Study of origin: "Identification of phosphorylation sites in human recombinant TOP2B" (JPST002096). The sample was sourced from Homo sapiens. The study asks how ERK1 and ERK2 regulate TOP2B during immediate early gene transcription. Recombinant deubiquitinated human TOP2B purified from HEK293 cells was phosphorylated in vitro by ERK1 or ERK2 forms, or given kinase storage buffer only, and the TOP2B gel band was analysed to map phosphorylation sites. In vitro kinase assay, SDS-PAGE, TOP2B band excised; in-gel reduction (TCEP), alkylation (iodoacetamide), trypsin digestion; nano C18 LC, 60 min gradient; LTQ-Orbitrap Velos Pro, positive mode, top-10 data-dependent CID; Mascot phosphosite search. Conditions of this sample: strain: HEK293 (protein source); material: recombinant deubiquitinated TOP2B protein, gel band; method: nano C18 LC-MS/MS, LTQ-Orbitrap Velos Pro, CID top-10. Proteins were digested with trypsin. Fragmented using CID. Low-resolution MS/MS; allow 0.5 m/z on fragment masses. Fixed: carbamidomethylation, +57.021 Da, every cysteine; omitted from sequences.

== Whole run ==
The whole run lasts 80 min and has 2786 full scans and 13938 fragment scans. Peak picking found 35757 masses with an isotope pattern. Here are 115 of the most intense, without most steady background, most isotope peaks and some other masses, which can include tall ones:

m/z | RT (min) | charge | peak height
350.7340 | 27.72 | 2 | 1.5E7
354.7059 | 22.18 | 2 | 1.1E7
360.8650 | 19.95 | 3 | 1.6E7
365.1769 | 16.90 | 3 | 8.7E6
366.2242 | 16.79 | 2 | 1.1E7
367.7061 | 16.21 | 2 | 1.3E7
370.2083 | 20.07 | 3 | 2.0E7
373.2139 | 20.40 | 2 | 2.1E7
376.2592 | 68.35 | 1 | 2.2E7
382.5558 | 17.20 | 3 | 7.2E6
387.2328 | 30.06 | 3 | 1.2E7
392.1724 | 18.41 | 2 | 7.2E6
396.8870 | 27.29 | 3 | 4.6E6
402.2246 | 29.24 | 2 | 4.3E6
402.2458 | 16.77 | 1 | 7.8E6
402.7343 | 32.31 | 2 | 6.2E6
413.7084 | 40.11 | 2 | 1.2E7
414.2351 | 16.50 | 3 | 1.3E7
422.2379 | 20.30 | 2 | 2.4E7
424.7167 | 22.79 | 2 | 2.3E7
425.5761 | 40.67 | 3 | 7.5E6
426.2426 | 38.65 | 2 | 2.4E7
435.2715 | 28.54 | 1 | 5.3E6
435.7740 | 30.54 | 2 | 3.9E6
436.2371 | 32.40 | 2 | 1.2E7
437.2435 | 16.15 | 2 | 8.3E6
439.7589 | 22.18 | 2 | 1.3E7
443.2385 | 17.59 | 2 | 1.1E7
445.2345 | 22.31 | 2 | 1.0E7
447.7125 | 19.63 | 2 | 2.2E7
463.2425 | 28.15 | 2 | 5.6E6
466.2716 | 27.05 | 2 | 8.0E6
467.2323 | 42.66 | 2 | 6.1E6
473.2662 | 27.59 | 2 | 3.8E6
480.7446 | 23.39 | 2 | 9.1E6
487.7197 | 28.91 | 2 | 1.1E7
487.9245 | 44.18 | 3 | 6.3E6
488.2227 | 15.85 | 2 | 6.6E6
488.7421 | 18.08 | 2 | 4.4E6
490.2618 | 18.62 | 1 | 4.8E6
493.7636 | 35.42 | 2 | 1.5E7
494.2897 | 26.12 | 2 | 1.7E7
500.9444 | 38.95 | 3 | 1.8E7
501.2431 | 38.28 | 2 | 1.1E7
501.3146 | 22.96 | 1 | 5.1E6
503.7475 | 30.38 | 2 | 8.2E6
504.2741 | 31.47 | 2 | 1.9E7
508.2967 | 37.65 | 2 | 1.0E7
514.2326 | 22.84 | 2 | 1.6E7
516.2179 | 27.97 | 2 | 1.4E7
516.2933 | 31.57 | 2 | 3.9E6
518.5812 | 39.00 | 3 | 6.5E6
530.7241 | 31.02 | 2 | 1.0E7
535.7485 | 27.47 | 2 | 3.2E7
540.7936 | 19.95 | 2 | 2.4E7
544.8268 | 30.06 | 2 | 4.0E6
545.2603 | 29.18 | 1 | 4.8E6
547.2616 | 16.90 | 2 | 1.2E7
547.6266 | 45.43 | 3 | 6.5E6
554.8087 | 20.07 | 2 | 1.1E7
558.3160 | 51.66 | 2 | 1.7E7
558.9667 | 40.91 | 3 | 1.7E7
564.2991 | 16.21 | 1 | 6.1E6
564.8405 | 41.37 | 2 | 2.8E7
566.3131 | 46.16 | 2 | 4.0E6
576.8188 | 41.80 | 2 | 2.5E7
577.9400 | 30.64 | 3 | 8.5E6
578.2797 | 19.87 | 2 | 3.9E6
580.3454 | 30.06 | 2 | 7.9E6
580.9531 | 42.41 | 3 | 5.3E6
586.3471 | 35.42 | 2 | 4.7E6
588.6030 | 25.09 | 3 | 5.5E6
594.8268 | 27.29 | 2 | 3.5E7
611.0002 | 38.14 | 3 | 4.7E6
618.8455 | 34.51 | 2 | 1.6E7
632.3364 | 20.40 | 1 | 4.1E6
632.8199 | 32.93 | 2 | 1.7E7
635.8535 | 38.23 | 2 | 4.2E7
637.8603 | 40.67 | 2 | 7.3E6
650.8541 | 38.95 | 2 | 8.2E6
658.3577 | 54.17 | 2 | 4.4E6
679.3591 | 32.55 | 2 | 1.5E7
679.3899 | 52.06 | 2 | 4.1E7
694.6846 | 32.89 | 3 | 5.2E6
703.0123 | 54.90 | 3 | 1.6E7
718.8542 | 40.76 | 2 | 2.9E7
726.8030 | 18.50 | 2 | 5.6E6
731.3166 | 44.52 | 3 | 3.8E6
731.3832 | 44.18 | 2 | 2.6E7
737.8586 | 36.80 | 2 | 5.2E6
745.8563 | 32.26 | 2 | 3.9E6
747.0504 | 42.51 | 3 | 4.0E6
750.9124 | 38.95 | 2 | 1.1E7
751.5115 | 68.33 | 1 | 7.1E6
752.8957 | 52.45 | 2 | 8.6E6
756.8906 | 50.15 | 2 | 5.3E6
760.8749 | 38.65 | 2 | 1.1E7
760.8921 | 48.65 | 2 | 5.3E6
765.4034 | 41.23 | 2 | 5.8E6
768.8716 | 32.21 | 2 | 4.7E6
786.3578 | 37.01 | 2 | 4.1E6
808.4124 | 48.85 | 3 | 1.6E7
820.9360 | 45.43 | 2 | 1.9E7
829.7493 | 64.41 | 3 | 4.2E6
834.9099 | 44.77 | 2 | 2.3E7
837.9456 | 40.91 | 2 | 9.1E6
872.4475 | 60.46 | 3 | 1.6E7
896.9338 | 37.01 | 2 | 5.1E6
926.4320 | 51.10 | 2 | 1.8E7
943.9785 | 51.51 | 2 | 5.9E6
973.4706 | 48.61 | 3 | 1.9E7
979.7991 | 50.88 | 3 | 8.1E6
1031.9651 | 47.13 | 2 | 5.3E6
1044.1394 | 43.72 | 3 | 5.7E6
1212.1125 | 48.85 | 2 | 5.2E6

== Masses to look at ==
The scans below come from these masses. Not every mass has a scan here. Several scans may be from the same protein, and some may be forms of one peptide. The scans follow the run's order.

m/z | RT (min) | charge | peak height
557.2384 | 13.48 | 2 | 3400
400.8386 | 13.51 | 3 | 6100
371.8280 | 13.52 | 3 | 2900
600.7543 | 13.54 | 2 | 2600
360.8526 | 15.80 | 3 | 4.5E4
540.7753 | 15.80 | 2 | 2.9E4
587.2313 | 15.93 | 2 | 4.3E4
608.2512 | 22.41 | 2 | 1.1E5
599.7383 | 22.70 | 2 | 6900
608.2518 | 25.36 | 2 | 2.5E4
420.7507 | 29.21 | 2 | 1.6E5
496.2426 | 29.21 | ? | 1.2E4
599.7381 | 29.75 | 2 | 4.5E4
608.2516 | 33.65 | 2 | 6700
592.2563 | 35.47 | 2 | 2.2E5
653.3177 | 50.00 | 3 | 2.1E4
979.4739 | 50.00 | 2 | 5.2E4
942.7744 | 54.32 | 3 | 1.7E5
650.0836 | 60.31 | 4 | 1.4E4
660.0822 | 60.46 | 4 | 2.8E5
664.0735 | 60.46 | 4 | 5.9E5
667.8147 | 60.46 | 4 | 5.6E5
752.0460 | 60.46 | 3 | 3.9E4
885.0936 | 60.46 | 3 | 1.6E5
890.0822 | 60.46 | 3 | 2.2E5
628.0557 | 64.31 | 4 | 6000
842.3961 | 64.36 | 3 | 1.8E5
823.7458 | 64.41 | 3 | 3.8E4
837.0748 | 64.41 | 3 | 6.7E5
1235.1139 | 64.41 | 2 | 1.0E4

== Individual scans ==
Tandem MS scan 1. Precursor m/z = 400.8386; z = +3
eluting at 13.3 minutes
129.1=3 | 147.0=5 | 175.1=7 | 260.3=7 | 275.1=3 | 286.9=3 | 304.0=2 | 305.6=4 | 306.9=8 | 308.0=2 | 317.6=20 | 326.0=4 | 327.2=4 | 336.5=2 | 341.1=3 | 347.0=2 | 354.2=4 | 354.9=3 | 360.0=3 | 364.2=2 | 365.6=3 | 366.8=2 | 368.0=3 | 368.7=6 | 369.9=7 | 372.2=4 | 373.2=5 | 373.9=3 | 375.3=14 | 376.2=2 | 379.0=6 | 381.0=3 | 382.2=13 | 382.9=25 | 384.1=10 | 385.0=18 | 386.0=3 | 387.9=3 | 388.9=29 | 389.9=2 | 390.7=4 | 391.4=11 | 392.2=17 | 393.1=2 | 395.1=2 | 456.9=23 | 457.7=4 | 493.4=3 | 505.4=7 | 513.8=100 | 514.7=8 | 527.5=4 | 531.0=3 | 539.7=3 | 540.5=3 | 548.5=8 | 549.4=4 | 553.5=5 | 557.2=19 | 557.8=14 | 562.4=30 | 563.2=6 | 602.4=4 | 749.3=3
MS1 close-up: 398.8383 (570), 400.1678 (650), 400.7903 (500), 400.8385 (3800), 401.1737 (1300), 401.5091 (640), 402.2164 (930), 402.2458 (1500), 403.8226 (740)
Matched peaks:
* 175.1 = b2
* 317.6 = y5²⁺
* 375.3 = y6²⁺
* 456.9 = y7²⁺
* 513.8 = y8²⁺
* 557.2 = y9²⁺
* 749.3 = y6
Candidate sequences:
  SSNYDDDEKK (99%)
From: DNA topoisomerase 2-beta (TOP2B, Q02880) (or a close relative)

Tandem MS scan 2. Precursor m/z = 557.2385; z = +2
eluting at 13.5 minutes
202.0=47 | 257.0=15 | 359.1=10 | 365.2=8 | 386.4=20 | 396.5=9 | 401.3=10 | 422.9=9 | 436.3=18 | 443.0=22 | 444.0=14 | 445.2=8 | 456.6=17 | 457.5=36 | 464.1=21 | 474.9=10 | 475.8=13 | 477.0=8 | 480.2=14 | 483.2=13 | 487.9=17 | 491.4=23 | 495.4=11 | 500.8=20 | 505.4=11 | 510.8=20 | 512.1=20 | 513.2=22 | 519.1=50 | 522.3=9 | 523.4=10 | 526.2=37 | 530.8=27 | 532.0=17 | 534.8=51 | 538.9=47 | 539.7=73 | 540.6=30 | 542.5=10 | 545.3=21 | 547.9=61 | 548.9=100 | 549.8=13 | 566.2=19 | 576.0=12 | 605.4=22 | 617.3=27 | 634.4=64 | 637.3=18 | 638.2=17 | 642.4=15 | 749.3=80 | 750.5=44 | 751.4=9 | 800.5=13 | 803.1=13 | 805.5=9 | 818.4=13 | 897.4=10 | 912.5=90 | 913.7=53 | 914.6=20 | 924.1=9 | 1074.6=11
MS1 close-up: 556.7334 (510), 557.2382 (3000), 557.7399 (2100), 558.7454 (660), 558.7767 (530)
Matched peaks:
* 202.0 = b2
* 365.2 = b3
* 480.2 = b4
* 519.1 = y4
* 547.9 = parent-H2O²⁺
* 617.3 = y5-NH3
* 634.4 = y5
* 749.3 = y6
* 750.5 = y6+i
* 912.5 = y7
* 913.7 = y7+i
Candidate sequences:
  SNYDDDEKK (99%)
From: DNA topoisomerase 2-beta (TOP2B, Q02880) (or a close relative)

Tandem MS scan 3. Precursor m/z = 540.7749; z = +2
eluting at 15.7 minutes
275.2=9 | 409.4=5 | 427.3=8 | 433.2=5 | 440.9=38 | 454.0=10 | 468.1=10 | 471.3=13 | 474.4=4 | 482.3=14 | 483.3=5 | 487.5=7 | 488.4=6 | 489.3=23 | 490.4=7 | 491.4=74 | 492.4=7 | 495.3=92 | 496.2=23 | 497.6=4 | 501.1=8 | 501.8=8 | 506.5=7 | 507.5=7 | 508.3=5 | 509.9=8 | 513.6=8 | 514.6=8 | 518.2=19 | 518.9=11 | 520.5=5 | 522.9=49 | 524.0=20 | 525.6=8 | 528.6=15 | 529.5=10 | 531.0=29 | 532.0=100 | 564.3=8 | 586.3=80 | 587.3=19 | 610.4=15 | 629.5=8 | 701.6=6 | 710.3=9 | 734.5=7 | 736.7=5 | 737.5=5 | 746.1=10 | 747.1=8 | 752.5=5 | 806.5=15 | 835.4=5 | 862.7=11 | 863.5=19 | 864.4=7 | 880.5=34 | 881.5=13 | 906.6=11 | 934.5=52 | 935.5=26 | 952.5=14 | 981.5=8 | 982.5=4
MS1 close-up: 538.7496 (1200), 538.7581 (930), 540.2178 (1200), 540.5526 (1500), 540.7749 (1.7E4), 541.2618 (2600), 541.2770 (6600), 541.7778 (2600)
Matched peaks:
* 275.2 = y3
* 440.9 = y9²⁺
* 471.3 = b5
* 491.4 = y10²⁺
* 495.3 = y5
* 496.2 = y5+i
* 532.0 = parent-H2O²⁺
* 586.3 = b6
* 587.3 = b6+i
* 610.4 = y6
* 806.5 = b8
* 835.4 = a9
* 863.5 = b9
* 864.4 = b9+i
* 880.5 = y9
* 881.5 = y9+i
* 934.5 = b10
* 935.5 = b10+i
* 981.5 = y10
* 982.5 = y10+i
Candidate sequences:
  VTGGRN[+0.9840]GYGAK (99%)
From: DNA topoisomerase 2-beta (TOP2B, Q02880) (or a close relative)

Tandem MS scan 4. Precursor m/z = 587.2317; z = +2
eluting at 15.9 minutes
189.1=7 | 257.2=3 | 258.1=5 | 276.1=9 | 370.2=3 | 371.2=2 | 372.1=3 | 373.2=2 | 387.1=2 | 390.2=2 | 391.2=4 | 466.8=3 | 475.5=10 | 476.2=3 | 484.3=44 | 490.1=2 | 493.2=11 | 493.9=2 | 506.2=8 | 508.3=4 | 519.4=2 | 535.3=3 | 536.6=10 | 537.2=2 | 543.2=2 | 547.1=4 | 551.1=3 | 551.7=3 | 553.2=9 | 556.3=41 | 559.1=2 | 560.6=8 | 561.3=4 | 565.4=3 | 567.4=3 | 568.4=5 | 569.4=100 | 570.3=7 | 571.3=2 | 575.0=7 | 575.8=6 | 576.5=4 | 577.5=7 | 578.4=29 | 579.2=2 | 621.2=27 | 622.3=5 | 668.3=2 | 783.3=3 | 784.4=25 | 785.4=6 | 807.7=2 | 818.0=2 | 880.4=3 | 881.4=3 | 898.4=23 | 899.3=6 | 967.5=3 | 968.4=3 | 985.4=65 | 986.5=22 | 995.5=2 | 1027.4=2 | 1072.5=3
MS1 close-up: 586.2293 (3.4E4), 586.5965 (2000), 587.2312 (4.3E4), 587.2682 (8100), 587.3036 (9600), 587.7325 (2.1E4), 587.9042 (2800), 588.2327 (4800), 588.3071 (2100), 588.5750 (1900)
Matched peaks:
* 189.1 = b2
* 276.1 = b3 or y2
* 372.1 = b4-H2O
* 390.2 = b4
* 391.2 = y3
* 484.3 = y8-H2O²⁺
* 493.2 = y8²⁺
* 506.2 = y4
* 535.3 = b5-H2O
* 536.6 = y9²⁺
* 553.2 = b5
* 578.4 = parent-H2O²⁺
* 621.2 = y5
* 622.3 = y5+i
* 668.3 = b6
* 783.3 = b7
* 784.4 = y6
* 785.4 = y6+i
* 898.4 = y7
* 899.3 = y7+i
* 985.4 = y8
* 986.5 = y8+i
* 1027.4 = b9
* 1072.5 = y9
Candidate sequences:
  TSSNYDDDEK (99%)
From: DNA topoisomerase 2-beta (TOP2B, Q02880) (or a close relative)

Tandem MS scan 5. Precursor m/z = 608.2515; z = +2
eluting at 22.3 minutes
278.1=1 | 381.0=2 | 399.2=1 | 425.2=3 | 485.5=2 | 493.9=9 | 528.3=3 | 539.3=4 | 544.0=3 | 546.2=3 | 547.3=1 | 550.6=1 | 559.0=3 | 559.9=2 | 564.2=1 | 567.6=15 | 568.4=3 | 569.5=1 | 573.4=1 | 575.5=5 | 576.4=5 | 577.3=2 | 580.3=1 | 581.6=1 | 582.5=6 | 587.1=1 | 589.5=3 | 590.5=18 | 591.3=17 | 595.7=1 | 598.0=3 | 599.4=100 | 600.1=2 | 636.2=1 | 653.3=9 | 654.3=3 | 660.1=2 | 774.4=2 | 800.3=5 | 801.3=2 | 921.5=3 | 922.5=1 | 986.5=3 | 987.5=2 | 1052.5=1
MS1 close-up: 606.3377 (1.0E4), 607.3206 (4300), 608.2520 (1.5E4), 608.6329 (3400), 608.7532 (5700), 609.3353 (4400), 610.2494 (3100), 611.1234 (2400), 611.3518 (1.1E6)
Matched peaks:
* 278.1 = y2
* 425.2 = y3
* 493.9 = y7²⁺
* 539.3 = y4
* 546.2 = b4-NH3
* 547.3 = b4-NH3+i
* 599.4 = parent-H2O²⁺
* 653.3 = y5
* 654.3 = y5+i
* 800.3 = y6
* 801.3 = y6+i
* 921.5 = b7-NH3
* 922.5 = b7-NH3+i
* 986.5 = y7
* 987.5 = y7+i
Candidate sequences:
  QTWM[+15.9949]NNM[+15.9949]MK (85%)
  QTWM[+15.9949]NNMM[+15.9949]K (15%)
The site of the modification is ambiguous.
From: DNA topoisomerase 2-beta (TOP2B, Q02880)

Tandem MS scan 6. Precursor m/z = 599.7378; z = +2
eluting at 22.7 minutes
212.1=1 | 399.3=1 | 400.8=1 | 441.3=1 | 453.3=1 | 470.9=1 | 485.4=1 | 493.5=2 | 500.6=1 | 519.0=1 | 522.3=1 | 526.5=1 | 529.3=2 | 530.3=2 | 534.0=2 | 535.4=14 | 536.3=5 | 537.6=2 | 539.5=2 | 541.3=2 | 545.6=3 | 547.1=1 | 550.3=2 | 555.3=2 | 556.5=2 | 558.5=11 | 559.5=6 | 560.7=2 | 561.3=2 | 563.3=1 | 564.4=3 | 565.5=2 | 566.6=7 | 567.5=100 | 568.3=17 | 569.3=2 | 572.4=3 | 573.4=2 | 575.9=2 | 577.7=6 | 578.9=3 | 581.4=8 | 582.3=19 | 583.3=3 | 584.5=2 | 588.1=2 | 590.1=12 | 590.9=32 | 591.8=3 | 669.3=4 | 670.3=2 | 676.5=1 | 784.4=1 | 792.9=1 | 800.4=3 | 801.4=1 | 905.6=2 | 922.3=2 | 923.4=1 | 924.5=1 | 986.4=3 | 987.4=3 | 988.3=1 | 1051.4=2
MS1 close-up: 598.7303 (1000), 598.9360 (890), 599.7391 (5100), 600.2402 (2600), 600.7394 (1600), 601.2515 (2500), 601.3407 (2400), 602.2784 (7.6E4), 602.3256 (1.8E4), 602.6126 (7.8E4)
Matched peaks:
* 535.4 = y8-H2O²⁺
* 555.3 = y4
* 590.9 = parent-H2O²⁺
* 669.3 = y5
* 670.3 = y5+i
* 800.4 = y6
* 801.4 = y6+i
* 986.4 = y7
Candidate sequences:
  [-17.0265]-QTWMNNM[+15.9949]M[+15.9949]K (98%)
From: DNA topoisomerase 2-beta (TOP2B, Q02880)

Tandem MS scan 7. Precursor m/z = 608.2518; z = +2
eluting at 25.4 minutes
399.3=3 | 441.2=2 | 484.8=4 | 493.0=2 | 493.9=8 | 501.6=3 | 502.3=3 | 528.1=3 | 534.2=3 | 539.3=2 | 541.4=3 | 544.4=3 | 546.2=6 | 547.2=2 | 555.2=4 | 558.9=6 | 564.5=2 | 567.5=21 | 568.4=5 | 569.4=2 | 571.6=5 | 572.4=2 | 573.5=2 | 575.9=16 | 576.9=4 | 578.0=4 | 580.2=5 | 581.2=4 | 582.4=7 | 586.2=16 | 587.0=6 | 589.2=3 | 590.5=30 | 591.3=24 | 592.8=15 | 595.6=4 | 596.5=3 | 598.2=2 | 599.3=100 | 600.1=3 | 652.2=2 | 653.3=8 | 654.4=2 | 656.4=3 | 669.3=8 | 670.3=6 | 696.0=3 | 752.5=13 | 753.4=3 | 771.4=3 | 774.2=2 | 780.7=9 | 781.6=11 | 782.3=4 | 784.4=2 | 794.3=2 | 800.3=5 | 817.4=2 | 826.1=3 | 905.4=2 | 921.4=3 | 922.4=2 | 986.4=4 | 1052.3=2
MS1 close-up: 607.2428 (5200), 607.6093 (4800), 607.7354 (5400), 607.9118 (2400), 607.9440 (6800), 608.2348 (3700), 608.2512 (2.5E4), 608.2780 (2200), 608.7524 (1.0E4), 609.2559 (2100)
Matched peaks:
* 399.3 = b3-NH3
* 441.2 = y3
* 493.9 = y7²⁺
* 555.2 = y4
* 599.3 = parent-H2O²⁺
* 652.2 = y5-NH3
* 669.3 = y5
* 800.3 = y6
* 905.4 = b7-NH3
* 986.4 = y7
* 1052.3 = b8-NH3
Candidate sequences:
  QTWMNNM[+15.9949]M[+15.9949]K (50%)
  QTWM[+15.9949]NNMM[+15.9949]K (40%)
  QTWM[+15.9949]NNM[+15.9949]MK (10%)
The site of the modification is ambiguous.
From: DNA topoisomerase 2-beta (TOP2B, Q02880)

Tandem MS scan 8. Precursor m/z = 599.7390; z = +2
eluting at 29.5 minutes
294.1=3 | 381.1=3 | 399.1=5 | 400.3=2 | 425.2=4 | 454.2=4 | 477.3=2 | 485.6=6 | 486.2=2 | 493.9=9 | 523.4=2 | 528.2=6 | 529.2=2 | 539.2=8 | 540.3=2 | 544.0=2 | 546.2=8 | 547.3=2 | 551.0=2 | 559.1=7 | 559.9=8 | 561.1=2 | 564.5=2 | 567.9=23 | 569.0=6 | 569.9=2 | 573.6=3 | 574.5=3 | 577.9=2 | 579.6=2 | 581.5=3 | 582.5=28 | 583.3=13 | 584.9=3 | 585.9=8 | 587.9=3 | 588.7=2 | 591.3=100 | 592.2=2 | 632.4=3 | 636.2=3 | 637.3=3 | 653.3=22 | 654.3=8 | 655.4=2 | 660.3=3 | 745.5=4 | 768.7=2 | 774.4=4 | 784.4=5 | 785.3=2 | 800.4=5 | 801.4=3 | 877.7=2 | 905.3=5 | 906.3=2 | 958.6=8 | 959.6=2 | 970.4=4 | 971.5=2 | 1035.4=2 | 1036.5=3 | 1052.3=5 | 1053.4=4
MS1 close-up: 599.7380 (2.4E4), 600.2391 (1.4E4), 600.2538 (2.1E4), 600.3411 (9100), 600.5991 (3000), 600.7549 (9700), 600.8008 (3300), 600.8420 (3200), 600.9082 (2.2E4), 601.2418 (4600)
Relative to scan 5, this peptide measures about 17.02 Da lighter. Shared peaks include scan 5's y3, y4, y5, y6 and y7²⁺.
Matched peaks:
* 294.1 = y2
* 381.1 = b3-H2O
* 399.1 = b3
* 425.2 = y3
* 493.9 = y7²⁺
* 528.2 = b4-H2O
* 539.2 = y4
* 540.3 = y4+i
* 546.2 = b4
* 547.3 = b4+i
* 653.3 = y5
* 654.3 = y5+i
* 660.3 = b5
* 774.4 = b6
* 800.4 = y6
* 801.4 = y6+i
* 905.3 = b7
* 906.3 = b7+i
* 1035.4 = b8-NH3
* 1052.3 = b8
* 1053.4 = b8+i
Candidate sequences:
  [-17.0265]-QTWM[+15.9949]NNMM[+15.9949]K (95%)
From: DNA topoisomerase 2-beta (TOP2B, Q02880)

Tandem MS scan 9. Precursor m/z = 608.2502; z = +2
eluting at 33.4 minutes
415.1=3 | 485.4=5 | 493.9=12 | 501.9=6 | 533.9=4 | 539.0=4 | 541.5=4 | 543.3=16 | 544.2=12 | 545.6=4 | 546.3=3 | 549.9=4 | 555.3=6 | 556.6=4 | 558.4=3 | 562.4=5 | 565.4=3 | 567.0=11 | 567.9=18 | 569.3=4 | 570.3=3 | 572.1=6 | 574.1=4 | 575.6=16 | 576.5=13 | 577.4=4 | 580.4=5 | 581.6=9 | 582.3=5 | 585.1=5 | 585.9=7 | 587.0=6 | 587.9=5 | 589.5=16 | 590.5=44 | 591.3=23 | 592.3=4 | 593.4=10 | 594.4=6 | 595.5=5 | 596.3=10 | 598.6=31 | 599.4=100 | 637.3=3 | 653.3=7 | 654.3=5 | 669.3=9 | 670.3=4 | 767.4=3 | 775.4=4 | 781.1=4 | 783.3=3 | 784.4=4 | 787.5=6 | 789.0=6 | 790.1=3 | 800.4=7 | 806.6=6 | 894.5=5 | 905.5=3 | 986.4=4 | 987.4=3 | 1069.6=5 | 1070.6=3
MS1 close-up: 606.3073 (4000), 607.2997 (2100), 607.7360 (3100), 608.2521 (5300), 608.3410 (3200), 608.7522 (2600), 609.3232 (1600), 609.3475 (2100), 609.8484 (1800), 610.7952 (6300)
Same precursor as scan 5, but 11 min later. A modification may sit on another residue here, which would move the fragments between the two sites. The peaks in common include that scan's y5, y6, y7 and y7²⁺.
Matched peaks:
* 493.9 = y7²⁺
* 599.4 = parent-H2O²⁺
* 653.3 = y5
* 783.3 = y6-NH3
* 800.4 = y6
* 986.4 = y7
Candidate sequences:
  QTWM[+15.9949]NNMM[+15.9949]K (60%)
  QTWM[+15.9949]NNM[+15.9949]MK (25%)
  QTWMNNM[+15.9949]M[+15.9949]K (10%)
The site of the modification is ambiguous.
From: DNA topoisomerase 2-beta (TOP2B, Q02880)

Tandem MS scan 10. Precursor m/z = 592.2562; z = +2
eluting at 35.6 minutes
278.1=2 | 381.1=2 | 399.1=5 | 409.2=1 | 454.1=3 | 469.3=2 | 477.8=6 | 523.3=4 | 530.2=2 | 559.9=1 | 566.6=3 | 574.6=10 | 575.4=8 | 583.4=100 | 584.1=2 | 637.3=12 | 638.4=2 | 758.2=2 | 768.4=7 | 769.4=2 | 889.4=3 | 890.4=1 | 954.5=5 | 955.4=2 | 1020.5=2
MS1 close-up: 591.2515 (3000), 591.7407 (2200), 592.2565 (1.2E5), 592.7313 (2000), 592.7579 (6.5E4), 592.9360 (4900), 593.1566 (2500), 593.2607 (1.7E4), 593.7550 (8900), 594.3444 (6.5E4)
Compared with scan 5, the neutral mass is about 31.99 Da lighter. Moved by the same mass, divided by the ion's charge: that scan's y6 to 768.4, y7 to 954.5, y7²⁺ to 477.8.
Matched peaks:
* 399.1 = b3-NH3
* 409.2 = y3
* 477.8 = y7²⁺
* 523.3 = y4
* 530.2 = b4-NH3
* 583.4 = parent-H2O²⁺
* 637.3 = y5
* 638.4 = y5+i
* 768.4 = y6
* 769.4 = y6+i
* 889.4 = b7-NH3
* 890.4 = b7-NH3+i
* 954.5 = y7
* 955.4 = y7+i
Candidate sequences:
  QTWMNNMMK (99%)
From: DNA topoisomerase 2-beta (TOP2B, Q02880)

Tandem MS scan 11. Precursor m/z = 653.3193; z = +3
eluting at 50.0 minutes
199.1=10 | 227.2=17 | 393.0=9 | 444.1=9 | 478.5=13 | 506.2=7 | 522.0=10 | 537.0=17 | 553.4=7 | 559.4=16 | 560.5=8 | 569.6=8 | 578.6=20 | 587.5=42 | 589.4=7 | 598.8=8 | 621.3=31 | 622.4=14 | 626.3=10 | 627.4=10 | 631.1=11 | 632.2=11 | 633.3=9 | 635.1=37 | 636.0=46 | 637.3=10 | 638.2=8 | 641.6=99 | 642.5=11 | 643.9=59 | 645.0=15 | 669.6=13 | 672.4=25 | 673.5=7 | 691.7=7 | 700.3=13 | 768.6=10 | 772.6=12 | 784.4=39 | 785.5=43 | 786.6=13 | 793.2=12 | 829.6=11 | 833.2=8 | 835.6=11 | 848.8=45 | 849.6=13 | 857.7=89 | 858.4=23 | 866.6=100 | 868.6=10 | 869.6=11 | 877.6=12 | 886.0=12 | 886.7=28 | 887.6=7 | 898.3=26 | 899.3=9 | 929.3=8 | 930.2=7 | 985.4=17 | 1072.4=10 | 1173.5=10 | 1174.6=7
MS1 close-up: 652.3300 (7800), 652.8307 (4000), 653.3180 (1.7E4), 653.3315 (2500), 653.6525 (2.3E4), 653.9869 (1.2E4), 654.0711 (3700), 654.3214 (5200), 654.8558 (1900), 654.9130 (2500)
Compared with scan 4, the neutral mass is about 784.49 Da heavier. The peaks in common include scan 4's y4, y5, y6, y7, y8, y9 and y9²⁺.
Matched peaks:
* 199.1 = a2
* 227.2 = b2
* 444.1 = b8²⁺
* 478.5 = b9-H2O²⁺
* 506.2 = y4
* 522.0 = b10-H2O²⁺
* 537.0 = y9²⁺
* 559.4 = b5
* 560.5 = b5+i
* 587.5 = y10²⁺
* 621.3 = y5
* 622.4 = y5+i
* 643.9 = y11²⁺
* 669.6 = b12²⁺
* 672.4 = b6
* 673.5 = b6+i
* 700.3 = y12²⁺
* 768.6 = b7-NH3
* 784.4 = y6
* 785.5 = b7
* 786.6 = b7+i
* 793.2 = y14²⁺
* 866.6 = y15²⁺
* 886.7 = b8
* 887.6 = b8+i
* 898.3 = y7
* 899.3 = y7+i
* 985.4 = y8
* 1072.4 = y9
* 1173.5 = y10
Candidate sequences:
  LIFGQLLTSSNYDDDEK (99%)
From: DNA topoisomerase 2-beta (TOP2B, Q02880) (or a close relative)

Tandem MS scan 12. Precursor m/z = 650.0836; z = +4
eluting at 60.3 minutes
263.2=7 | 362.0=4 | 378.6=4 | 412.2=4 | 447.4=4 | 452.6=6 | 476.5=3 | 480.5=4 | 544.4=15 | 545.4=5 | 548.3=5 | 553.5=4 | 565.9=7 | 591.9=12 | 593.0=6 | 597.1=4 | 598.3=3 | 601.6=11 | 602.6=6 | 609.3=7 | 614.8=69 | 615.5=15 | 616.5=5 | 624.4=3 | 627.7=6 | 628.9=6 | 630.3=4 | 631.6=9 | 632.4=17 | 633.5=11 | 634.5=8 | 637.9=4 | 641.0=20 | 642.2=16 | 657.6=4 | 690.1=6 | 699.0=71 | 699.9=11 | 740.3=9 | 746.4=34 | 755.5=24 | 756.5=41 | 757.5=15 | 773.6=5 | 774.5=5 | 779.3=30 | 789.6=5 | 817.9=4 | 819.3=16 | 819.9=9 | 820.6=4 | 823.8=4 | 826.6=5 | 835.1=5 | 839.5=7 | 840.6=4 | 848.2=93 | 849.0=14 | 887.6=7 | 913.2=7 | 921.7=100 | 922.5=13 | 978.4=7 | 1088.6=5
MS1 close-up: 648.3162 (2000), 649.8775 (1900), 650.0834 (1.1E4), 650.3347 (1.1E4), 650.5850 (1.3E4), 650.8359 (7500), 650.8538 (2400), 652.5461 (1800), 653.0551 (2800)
Matched peaks:
* 263.2 = b2
* 591.9 = y10²⁺
* 598.3 = y5-H2O
* 601.6 = b11²⁺
* 614.8 = y16³⁺
* 699.0 = y12²⁺
* 746.4 = y20³⁺ or y13-H2O²⁺
* 755.5 = y13²⁺
* 756.5 = b7
* 757.5 = b7+i
* 779.3 = y21³⁺
* 819.3 = y14²⁺
* 848.2 = y15²⁺
* 921.7 = y16²⁺
* 1088.6 = b10
Candidate sequences:
  VYVPALIFGQLLTSSNYDD[-18.0106]DEKK (25%)
  VYVPALIFGQLLTSSNYDDD[-18.0106]EKK (25%)
  VYVPALIFGQLLTSSNYD[-18.0106]DDEKK (15%)
  VYVPALIFGQLLTSSNYDDDE[-18.0106]KK (15%)
The site of the modification is ambiguous.
From: DNA topoisomerase 2-beta (TOP2B, Q02880), if the peptide is right

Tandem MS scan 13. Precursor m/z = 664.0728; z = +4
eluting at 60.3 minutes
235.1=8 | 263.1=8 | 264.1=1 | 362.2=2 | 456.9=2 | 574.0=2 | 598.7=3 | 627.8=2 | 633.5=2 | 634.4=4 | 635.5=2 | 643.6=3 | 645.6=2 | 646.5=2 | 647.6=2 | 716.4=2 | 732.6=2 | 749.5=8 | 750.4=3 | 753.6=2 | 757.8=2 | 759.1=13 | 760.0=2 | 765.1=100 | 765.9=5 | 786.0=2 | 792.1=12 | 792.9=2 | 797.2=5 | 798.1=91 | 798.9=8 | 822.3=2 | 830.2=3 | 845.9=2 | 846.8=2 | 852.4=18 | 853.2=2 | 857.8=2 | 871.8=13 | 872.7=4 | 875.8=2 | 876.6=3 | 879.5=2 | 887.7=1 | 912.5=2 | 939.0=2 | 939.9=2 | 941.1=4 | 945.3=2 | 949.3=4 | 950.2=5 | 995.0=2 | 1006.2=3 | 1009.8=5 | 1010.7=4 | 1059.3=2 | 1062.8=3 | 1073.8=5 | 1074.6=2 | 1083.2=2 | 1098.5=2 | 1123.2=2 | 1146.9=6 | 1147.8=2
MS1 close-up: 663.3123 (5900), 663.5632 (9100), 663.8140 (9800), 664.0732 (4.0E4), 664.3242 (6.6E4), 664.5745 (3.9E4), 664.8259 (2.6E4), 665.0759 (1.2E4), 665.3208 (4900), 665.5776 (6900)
Matched peaks: no assignments
Candidate sequences: no confident match

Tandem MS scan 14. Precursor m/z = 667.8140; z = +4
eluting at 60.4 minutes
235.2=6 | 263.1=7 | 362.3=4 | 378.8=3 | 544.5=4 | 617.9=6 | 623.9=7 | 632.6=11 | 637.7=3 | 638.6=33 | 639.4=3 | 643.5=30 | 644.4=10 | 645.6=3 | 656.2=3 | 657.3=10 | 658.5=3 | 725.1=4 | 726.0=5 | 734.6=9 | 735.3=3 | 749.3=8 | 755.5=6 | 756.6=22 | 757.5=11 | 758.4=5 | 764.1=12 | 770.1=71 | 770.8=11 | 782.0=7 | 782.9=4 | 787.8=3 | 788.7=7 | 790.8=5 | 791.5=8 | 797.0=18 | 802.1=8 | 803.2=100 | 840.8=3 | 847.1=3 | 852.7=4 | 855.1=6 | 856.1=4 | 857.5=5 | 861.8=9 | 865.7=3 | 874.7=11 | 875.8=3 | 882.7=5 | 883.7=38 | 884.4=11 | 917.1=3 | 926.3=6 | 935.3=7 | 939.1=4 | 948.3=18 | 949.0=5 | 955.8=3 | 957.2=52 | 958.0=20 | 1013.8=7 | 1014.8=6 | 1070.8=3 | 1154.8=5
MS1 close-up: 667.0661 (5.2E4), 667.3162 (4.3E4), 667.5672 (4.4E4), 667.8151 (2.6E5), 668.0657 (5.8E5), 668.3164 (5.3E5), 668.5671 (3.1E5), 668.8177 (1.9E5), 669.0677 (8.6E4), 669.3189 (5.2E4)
Matched peaks:
* 235.2 = a2
* 263.1 = b2
* 362.3 = b3
* 632.6 = y16-H2O³⁺ or y16-NH3³⁺
* 638.6 = y16³⁺
* 643.5 = b6
* 644.4 = b6+i
* 734.6 = y12²⁺
* 756.6 = b7
* 757.5 = b7+i
* 770.1 = y20³⁺
* 790.8 = y13²⁺
* 802.1 = y6
* 852.7 = b16²⁺
* 855.1 = y14²⁺
* 874.7 = y15-H2O²⁺ or y15-NH3²⁺
* 883.7 = y15²⁺
* 948.3 = y7-NH3 or y16-H2O²⁺
* 957.2 = y16²⁺
Candidate sequences:
  VYVPALIFGQLLTSSNYDDDEKK, carrying an iron(III) ion in place of three protons (+52.911 Da) at an undetermined site (40%)
From: DNA topoisomerase 2-beta (TOP2B, Q02880), if the peptide is right

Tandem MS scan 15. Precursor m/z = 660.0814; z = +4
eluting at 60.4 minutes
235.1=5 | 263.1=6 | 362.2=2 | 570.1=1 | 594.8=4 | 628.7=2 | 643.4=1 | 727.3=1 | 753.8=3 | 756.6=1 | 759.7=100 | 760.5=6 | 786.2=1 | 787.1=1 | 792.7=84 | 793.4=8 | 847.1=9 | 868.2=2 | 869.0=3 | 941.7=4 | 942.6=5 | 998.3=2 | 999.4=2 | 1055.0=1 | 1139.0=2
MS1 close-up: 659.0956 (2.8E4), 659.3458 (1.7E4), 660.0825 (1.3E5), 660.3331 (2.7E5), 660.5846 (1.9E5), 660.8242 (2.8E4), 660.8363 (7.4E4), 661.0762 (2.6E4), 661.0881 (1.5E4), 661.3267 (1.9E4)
Matched peaks:
* 235.1 = a2
* 263.1 = b2
* 362.2 = b3
* 643.4 = b6
* 759.7 = y20³⁺
* 792.7 = y21³⁺
* 847.1 = y22³⁺
* 868.2 = y15²⁺
* 941.7 = y16²⁺
* 942.6 = b9-H2O
* 998.3 = y17²⁺
Candidate sequences:
  VYVPALIFGQLLTSSNYDDDEKK and a sodium ion in place of a proton (+21.982 Da), position not fixed by the fragments (40%)
From: DNA topoisomerase 2-beta (TOP2B, Q02880), if the peptide is right

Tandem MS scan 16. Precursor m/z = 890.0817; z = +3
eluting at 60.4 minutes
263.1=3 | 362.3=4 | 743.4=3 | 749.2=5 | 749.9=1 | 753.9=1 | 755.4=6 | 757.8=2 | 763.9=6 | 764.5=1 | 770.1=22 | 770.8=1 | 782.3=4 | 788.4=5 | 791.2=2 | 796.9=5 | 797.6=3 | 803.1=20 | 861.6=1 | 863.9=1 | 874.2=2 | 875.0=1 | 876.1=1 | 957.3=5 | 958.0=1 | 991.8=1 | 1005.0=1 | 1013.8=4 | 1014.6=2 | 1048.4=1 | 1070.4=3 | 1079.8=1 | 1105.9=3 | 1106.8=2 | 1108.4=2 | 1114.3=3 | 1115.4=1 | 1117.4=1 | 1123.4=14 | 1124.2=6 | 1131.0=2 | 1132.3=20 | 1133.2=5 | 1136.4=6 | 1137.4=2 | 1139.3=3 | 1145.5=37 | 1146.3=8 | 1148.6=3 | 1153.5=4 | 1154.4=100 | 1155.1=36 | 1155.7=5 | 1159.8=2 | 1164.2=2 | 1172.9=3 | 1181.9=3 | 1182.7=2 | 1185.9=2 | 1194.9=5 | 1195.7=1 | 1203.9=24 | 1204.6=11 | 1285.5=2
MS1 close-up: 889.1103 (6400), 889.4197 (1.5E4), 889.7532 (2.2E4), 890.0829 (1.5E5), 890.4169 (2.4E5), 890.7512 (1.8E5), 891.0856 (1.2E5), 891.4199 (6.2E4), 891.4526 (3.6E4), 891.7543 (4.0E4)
Matched peaks:
* 263.1 = b2
* 362.3 = b3
* 770.1 = y20³⁺
* 803.1 = y21³⁺
* 1145.5 = y20-H2O²⁺ or y20-NH3²⁺
* 1154.4 = y20²⁺
* 1203.9 = y21²⁺
Candidate sequences:
  VYVPALIFGQLLTSSNYDDDEKK, carrying an iron(III) ion in place of three protons (+52.911 Da) at an undetermined site (40%)
From: DNA topoisomerase 2-beta (TOP2B, Q02880), if the peptide is right

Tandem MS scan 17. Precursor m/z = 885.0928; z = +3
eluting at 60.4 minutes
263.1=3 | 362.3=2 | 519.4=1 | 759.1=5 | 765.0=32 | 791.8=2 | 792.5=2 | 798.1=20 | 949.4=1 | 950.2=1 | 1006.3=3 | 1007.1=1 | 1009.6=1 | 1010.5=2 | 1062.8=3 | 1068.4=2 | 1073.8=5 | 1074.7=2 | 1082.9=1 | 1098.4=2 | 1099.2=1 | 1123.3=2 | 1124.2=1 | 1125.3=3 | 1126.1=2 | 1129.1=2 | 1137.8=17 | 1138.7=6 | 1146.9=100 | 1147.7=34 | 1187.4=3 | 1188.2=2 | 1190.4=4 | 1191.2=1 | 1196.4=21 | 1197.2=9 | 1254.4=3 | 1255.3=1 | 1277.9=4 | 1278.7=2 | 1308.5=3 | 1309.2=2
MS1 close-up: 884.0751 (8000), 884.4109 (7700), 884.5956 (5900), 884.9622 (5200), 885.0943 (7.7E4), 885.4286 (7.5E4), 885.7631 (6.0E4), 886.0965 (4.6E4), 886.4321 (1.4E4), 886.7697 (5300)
Matched peaks:
* 263.1 = b2
* 765.0 = y20³⁺
* 798.1 = y21³⁺
* 1006.3 = y17²⁺
* 1062.8 = y18²⁺
* 1098.4 = y19²⁺
* 1125.3 = b20²⁺
* 1137.8 = y20-H2O²⁺
* 1146.9 = y20²⁺
* 1190.4 = b21²⁺
* 1196.4 = y21²⁺
* 1254.4 = b22²⁺
* 1277.9 = y22²⁺
Candidate sequences:
  VYVPALIFGQLLTSSNYDDDEKK + a calcium ion in place of two protons (+37.947 Da) (site open) (40%)
From: DNA topoisomerase 2-beta (TOP2B, Q02880), if the peptide is right

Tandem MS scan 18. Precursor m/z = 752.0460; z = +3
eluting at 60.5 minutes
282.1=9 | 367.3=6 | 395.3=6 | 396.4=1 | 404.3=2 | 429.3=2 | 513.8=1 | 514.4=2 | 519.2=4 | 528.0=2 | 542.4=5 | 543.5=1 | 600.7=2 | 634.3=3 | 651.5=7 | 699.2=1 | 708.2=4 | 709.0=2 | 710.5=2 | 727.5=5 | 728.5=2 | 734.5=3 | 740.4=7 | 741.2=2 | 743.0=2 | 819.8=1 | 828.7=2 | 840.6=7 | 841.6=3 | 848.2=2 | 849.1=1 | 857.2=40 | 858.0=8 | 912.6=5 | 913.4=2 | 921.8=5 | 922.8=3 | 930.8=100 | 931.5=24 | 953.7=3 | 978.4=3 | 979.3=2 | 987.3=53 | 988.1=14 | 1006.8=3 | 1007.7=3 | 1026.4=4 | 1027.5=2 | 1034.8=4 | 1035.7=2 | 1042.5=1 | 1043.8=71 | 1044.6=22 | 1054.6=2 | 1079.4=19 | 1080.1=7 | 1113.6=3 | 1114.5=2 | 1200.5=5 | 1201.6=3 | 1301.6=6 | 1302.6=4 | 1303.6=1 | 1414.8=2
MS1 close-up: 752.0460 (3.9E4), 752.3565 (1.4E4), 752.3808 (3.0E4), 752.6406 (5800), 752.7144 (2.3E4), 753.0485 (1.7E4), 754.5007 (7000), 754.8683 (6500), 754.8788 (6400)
Relative to scan 2, the neutral mass is about 1140.65 Da heavier. Shared peaks include that scan's y4, y5 and y7.
Matched peaks:
* 282.1 = b3
* 395.3 = b4
* 396.4 = b4+i
* 514.4 = a5
* 519.2 = y4
* 542.4 = b5
* 543.5 = b5+i
* 634.3 = y5
* 651.5 = y11²⁺
* 708.2 = y12²⁺
* 727.5 = b7
* 728.5 = b7+i
* 828.7 = y14²⁺
* 840.6 = b8
* 841.6 = b8+i
* 857.2 = y15²⁺
* 912.6 = y7
* 913.4 = y7+i
* 930.8 = y16²⁺
* 953.7 = b9
* 987.3 = y17²⁺
* 1026.4 = y8
* 1027.5 = y8+i
* 1043.8 = y18²⁺
* 1079.4 = y19²⁺
* 1113.6 = y9
* 1114.5 = y9+i
* 1200.5 = y10
* 1201.6 = y10+i
* 1301.6 = y11
* 1302.6 = y11+i
Candidate sequences:
  PALIFGQLLTSSNYDDDEKK (99%)
From: DNA topoisomerase 2-beta (TOP2B, Q02880) (or a close relative)

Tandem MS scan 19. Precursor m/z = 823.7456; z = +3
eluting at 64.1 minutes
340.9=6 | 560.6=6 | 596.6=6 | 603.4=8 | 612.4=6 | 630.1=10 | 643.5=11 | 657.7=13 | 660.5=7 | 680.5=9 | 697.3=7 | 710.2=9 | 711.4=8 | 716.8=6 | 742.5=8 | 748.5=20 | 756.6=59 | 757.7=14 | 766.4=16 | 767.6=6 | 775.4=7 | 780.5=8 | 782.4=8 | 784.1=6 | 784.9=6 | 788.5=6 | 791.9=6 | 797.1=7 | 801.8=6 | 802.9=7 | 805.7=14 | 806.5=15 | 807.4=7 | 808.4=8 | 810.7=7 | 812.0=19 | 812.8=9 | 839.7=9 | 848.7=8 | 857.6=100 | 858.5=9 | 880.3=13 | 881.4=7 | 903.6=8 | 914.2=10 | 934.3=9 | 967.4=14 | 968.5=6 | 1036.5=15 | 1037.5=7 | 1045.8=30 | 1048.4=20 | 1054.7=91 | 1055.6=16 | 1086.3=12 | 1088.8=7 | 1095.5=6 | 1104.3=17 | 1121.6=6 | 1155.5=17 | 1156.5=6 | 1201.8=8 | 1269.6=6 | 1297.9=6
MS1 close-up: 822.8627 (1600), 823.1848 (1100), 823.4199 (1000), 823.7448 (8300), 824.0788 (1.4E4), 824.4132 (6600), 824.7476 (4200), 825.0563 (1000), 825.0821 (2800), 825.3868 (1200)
Matched peaks:
* 603.4 = y5
* 643.5 = b6
* 756.6 = b7
* 757.7 = b7+i
* 766.4 = y6
* 767.6 = y6+i
* 784.1 = y14²⁺
* 857.6 = y15²⁺
* 880.3 = y7
* 881.4 = y7+i
* 903.6 = b8
* 914.2 = y16²⁺
* 934.3 = b17²⁺
* 967.4 = y8
* 968.5 = y8+i
* 1036.5 = y9-H2O
* 1045.8 = y19-H2O²⁺
* 1054.7 = y19²⁺
* 1104.3 = y20²⁺
* 1155.5 = y10
* 1156.5 = y10+i
* 1201.8 = b11
Candidate sequences:
  VYVPALIFGQLLTSSNYD[-18.0106]DDEK (25%)
  VYVPALIFGQLLTSSNYDD[-18.0106]DEK (25%)
  VYVPALIFGQLLTSSNYDDD[-18.0106]EK (25%)
  VYVPALIFGQLLTSSNYDDDE[-18.0106]K (15%)
The site of the modification is ambiguous.
From: DNA topoisomerase 2-beta (TOP2B, Q02880)

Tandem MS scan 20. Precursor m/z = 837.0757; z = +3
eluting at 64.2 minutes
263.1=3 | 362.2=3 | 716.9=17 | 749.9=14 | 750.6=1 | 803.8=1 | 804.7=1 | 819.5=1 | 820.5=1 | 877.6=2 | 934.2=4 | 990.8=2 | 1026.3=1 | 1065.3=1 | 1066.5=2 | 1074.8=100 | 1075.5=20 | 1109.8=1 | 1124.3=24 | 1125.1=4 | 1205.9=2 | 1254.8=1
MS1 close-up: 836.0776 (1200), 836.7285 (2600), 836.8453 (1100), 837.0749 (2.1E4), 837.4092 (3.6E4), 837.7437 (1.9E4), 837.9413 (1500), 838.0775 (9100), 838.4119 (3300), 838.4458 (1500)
Matched peaks:
* 263.1 = b2
* 362.2 = b3
* 1074.8 = y19²⁺
* 1124.3 = y20²⁺
Candidate sequences:
  VYVPALIFGQLLTSSNYDDDEK, carrying a sodium ion in place of a proton (+21.982 Da) at an undetermined site (40%)
From: DNA topoisomerase 2-beta (TOP2B, Q02880), if the peptide is right

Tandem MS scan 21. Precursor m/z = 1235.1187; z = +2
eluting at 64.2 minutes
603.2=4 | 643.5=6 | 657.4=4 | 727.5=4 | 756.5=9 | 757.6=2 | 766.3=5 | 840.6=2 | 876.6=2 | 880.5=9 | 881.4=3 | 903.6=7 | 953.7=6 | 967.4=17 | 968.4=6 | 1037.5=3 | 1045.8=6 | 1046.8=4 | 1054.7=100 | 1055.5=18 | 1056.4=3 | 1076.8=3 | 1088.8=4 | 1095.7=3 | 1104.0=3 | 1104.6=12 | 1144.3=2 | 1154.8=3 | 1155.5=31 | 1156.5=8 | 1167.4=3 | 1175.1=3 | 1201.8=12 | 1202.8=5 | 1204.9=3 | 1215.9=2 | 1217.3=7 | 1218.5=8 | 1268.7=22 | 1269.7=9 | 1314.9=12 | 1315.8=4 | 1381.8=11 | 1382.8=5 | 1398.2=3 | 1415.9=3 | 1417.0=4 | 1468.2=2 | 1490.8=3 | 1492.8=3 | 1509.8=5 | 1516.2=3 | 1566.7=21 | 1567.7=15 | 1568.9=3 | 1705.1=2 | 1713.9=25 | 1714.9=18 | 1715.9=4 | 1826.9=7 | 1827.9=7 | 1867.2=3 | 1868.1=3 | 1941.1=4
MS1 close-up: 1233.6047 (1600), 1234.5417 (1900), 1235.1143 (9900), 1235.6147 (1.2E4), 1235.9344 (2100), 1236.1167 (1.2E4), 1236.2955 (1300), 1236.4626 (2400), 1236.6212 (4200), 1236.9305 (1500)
Matched peaks:
* 603.2 = y5
* 643.5 = b6
* 756.5 = b7
* 757.6 = b7+i
* 766.3 = y6
* 880.5 = y7
* 881.4 = y7+i
* 903.6 = b8
* 967.4 = y8
* 968.4 = y8+i
* 1037.5 = y9-NH3
* 1054.7 = y19²⁺
* 1088.8 = b10
* 1155.5 = y10
* 1156.5 = y10+i
* 1201.8 = b11
* 1202.8 = b11+i
* 1268.7 = y11
* 1269.7 = y11+i
* 1314.9 = b12
* 1315.8 = b12+i
* 1381.8 = y12
* 1382.8 = y12+i
* 1415.9 = b13
* 1492.8 = y13-NH3
* 1509.8 = y13
* 1566.7 = y14
* 1567.7 = y14+i
* 1713.9 = y15
* 1714.9 = y15+i
* 1826.9 = y16
* 1827.9 = y16+i
* 1867.2 = b17
* 1868.1 = b17+i
Candidate sequences:
  VYVPALIFGQLLTSSNYD[-18.0106]DDEK (25%)
  VYVPALIFGQLLTSSNYDD[-18.0106]DEK (25%)
  VYVPALIFGQLLTSSNYDDD[-18.0106]EK (25%)
  VYVPALIFGQLLTSSNYDDDE[-18.0106]K (15%)
The site of the modification is ambiguous.
From: DNA topoisomerase 2-beta (TOP2B, Q02880)

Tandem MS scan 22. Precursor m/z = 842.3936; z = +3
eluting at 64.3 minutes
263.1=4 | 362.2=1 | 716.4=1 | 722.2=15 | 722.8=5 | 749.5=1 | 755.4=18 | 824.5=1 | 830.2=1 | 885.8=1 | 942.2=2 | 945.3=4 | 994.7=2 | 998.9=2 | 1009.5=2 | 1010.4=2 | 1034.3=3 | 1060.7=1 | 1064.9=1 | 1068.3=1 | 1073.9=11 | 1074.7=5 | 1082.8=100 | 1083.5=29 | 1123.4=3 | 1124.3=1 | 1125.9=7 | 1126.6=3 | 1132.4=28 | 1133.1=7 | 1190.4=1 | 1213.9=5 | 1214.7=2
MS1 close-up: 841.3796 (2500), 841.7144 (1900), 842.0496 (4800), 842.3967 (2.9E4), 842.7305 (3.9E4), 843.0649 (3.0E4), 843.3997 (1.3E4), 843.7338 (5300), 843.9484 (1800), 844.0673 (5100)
Matched peaks:
* 263.1 = b2
* 362.2 = b3
* 942.2 = y16²⁺
* 1034.3 = y18²⁺
* 1073.9 = y19-NH3²⁺ or y19-H2O²⁺
* 1082.8 = y19²⁺
* 1125.9 = b20²⁺
* 1132.4 = y20²⁺
* 1213.9 = y21²⁺
Candidate sequences:
  VYVPALIFGQLLTSSNYDDDEK with a calcium ion in place of two protons (+37.947 Da); the site is not settled (40%)
From: DNA topoisomerase 2-beta (TOP2B, Q02880), if the peptide is right

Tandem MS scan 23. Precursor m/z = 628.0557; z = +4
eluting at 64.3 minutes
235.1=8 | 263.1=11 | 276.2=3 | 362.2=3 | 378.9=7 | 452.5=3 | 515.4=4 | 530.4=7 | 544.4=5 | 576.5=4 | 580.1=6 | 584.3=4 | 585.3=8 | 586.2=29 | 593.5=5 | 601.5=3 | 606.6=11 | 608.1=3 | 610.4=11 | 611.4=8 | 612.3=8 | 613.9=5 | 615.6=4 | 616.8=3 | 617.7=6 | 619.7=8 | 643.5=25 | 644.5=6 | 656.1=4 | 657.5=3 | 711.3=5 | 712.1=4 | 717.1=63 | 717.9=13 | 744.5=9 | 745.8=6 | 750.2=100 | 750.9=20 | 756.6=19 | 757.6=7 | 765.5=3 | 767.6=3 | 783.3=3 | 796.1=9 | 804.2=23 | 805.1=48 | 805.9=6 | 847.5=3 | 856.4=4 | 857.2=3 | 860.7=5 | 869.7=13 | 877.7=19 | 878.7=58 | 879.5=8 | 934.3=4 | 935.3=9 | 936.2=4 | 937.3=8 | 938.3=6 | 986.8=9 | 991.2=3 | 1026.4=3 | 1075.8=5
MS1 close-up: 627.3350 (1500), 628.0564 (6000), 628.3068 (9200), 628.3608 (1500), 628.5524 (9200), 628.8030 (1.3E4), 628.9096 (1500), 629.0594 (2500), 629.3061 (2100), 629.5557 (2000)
Matched peaks:
* 235.1 = a2
* 263.1 = b2
* 276.2 = y2
* 362.2 = b3
* 530.4 = b5
* 601.5 = b11²⁺
* 643.5 = b6 or y5
* 756.6 = b7
* 757.6 = b7+i
* 804.2 = y14²⁺
* 877.7 = y15²⁺
Candidate sequences:
  VYVPALIFGQLLTSSNYDDDEK and a sodium ion in place of a proton (+21.982 Da), position not fixed by the fragments (40%)
From: DNA topoisomerase 2-beta (TOP2B, Q02880), if the peptide is right

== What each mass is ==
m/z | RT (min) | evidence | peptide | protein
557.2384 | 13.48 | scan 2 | SNYDDDEKK | TOP2B (or a close relative)
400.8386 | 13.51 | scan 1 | SSNYDDDEKK | TOP2B (or a close relative)
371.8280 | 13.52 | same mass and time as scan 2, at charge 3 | SNYDDDEKK | TOP2B (or a close relative)
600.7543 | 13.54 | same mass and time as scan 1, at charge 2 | SSNYDDDEKK | TOP2B (or a close relative)
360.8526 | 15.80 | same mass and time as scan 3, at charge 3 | VTGGRN[+0.9840]GYGAK | TOP2B (or a close relative)
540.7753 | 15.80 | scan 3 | VTGGRN[+0.9840]GYGAK | TOP2B (or a close relative)
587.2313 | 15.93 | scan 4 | TSSNYDDDEK | TOP2B (or a close relative)
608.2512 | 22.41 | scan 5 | QTWM[+15.9949]NNM[+15.9949]MK (site uncertain) | TOP2B
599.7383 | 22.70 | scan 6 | [-17.0265]-QTWMNNM[+15.9949]M[+15.9949]K | TOP2B
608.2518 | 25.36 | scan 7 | QTWMNNM[+15.9949]M[+15.9949]K (site uncertain) | TOP2B
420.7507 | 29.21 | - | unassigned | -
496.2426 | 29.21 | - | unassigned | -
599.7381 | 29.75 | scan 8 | [-17.0265]-QTWM[+15.9949]NNMM[+15.9949]K | TOP2B
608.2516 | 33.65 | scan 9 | QTWM[+15.9949]NNMM[+15.9949]K (site uncertain) | TOP2B
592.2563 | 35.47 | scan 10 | QTWMNNMMK | TOP2B
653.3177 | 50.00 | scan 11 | LIFGQLLTSSNYDDDEK | TOP2B (or a close relative)
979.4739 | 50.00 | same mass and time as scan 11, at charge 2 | LIFGQLLTSSNYDDDEK | TOP2B (or a close relative)
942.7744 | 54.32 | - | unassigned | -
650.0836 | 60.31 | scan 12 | VYVPALIFGQLLTSSNYDD[-18.0106]DEKK (only a guess) | TOP2B, if the peptide is right
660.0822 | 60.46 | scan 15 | VYVPALIFGQLLTSSNYDDDEKK plus a sodium ion in place of a proton (+21.982 Da), site not determined (only a guess) | TOP2B, if the peptide is right
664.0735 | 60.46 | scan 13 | unassigned | -
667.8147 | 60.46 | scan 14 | VYVPALIFGQLLTSSNYDDDEKK plus an iron(III) ion in place of three protons (+52.911 Da), site not determined (only a guess) | TOP2B, if the peptide is right
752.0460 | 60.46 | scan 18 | PALIFGQLLTSSNYDDDEKK | TOP2B (or a close relative)
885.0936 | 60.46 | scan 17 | VYVPALIFGQLLTSSNYDDDEKK with a calcium ion in place of two protons (+37.947 Da); the site is not settled (only a guess) | TOP2B, if the peptide is right
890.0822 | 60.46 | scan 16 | VYVPALIFGQLLTSSNYDDDEKK + an iron(III) ion in place of three protons (+52.911 Da) (site open) (only a guess) | TOP2B, if the peptide is right
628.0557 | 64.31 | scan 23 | VYVPALIFGQLLTSSNYDDDEK, carrying a sodium ion in place of a proton (+21.982 Da) at an undetermined site (only a guess) | TOP2B, if the peptide is right
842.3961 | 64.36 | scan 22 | VYVPALIFGQLLTSSNYDDDEK with a calcium ion in place of two protons (+37.947 Da) (unlocalised) (only a guess) | TOP2B, if the peptide is right
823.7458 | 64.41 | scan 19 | VYVPALIFGQLLTSSNYD[-18.0106]DDEK (site uncertain) | TOP2B
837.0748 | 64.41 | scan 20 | VYVPALIFGQLLTSSNYDDDEK, carrying a sodium ion in place of a proton (+21.982 Da) at an undetermined site (only a guess) | TOP2B, if the peptide is right
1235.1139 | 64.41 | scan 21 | VYVPALIFGQLLTSSNYD[-18.0106]DDEK (site uncertain) | TOP2B

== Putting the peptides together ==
- Scans 1, 2, 3, 4, 5, 6, 7, 8, 9, 10, 11, 18, 19 and 21: 8 peptides of DNA topoisomerase 2-beta (TOP2B, Q02880). These scans cover residues 156-189 and 213-221 of its 1626 residues. 6 of the peptides could also come from a close relative. Scans 12, 14, 15, 16, 17, 20, 22 and 23 may belong here too.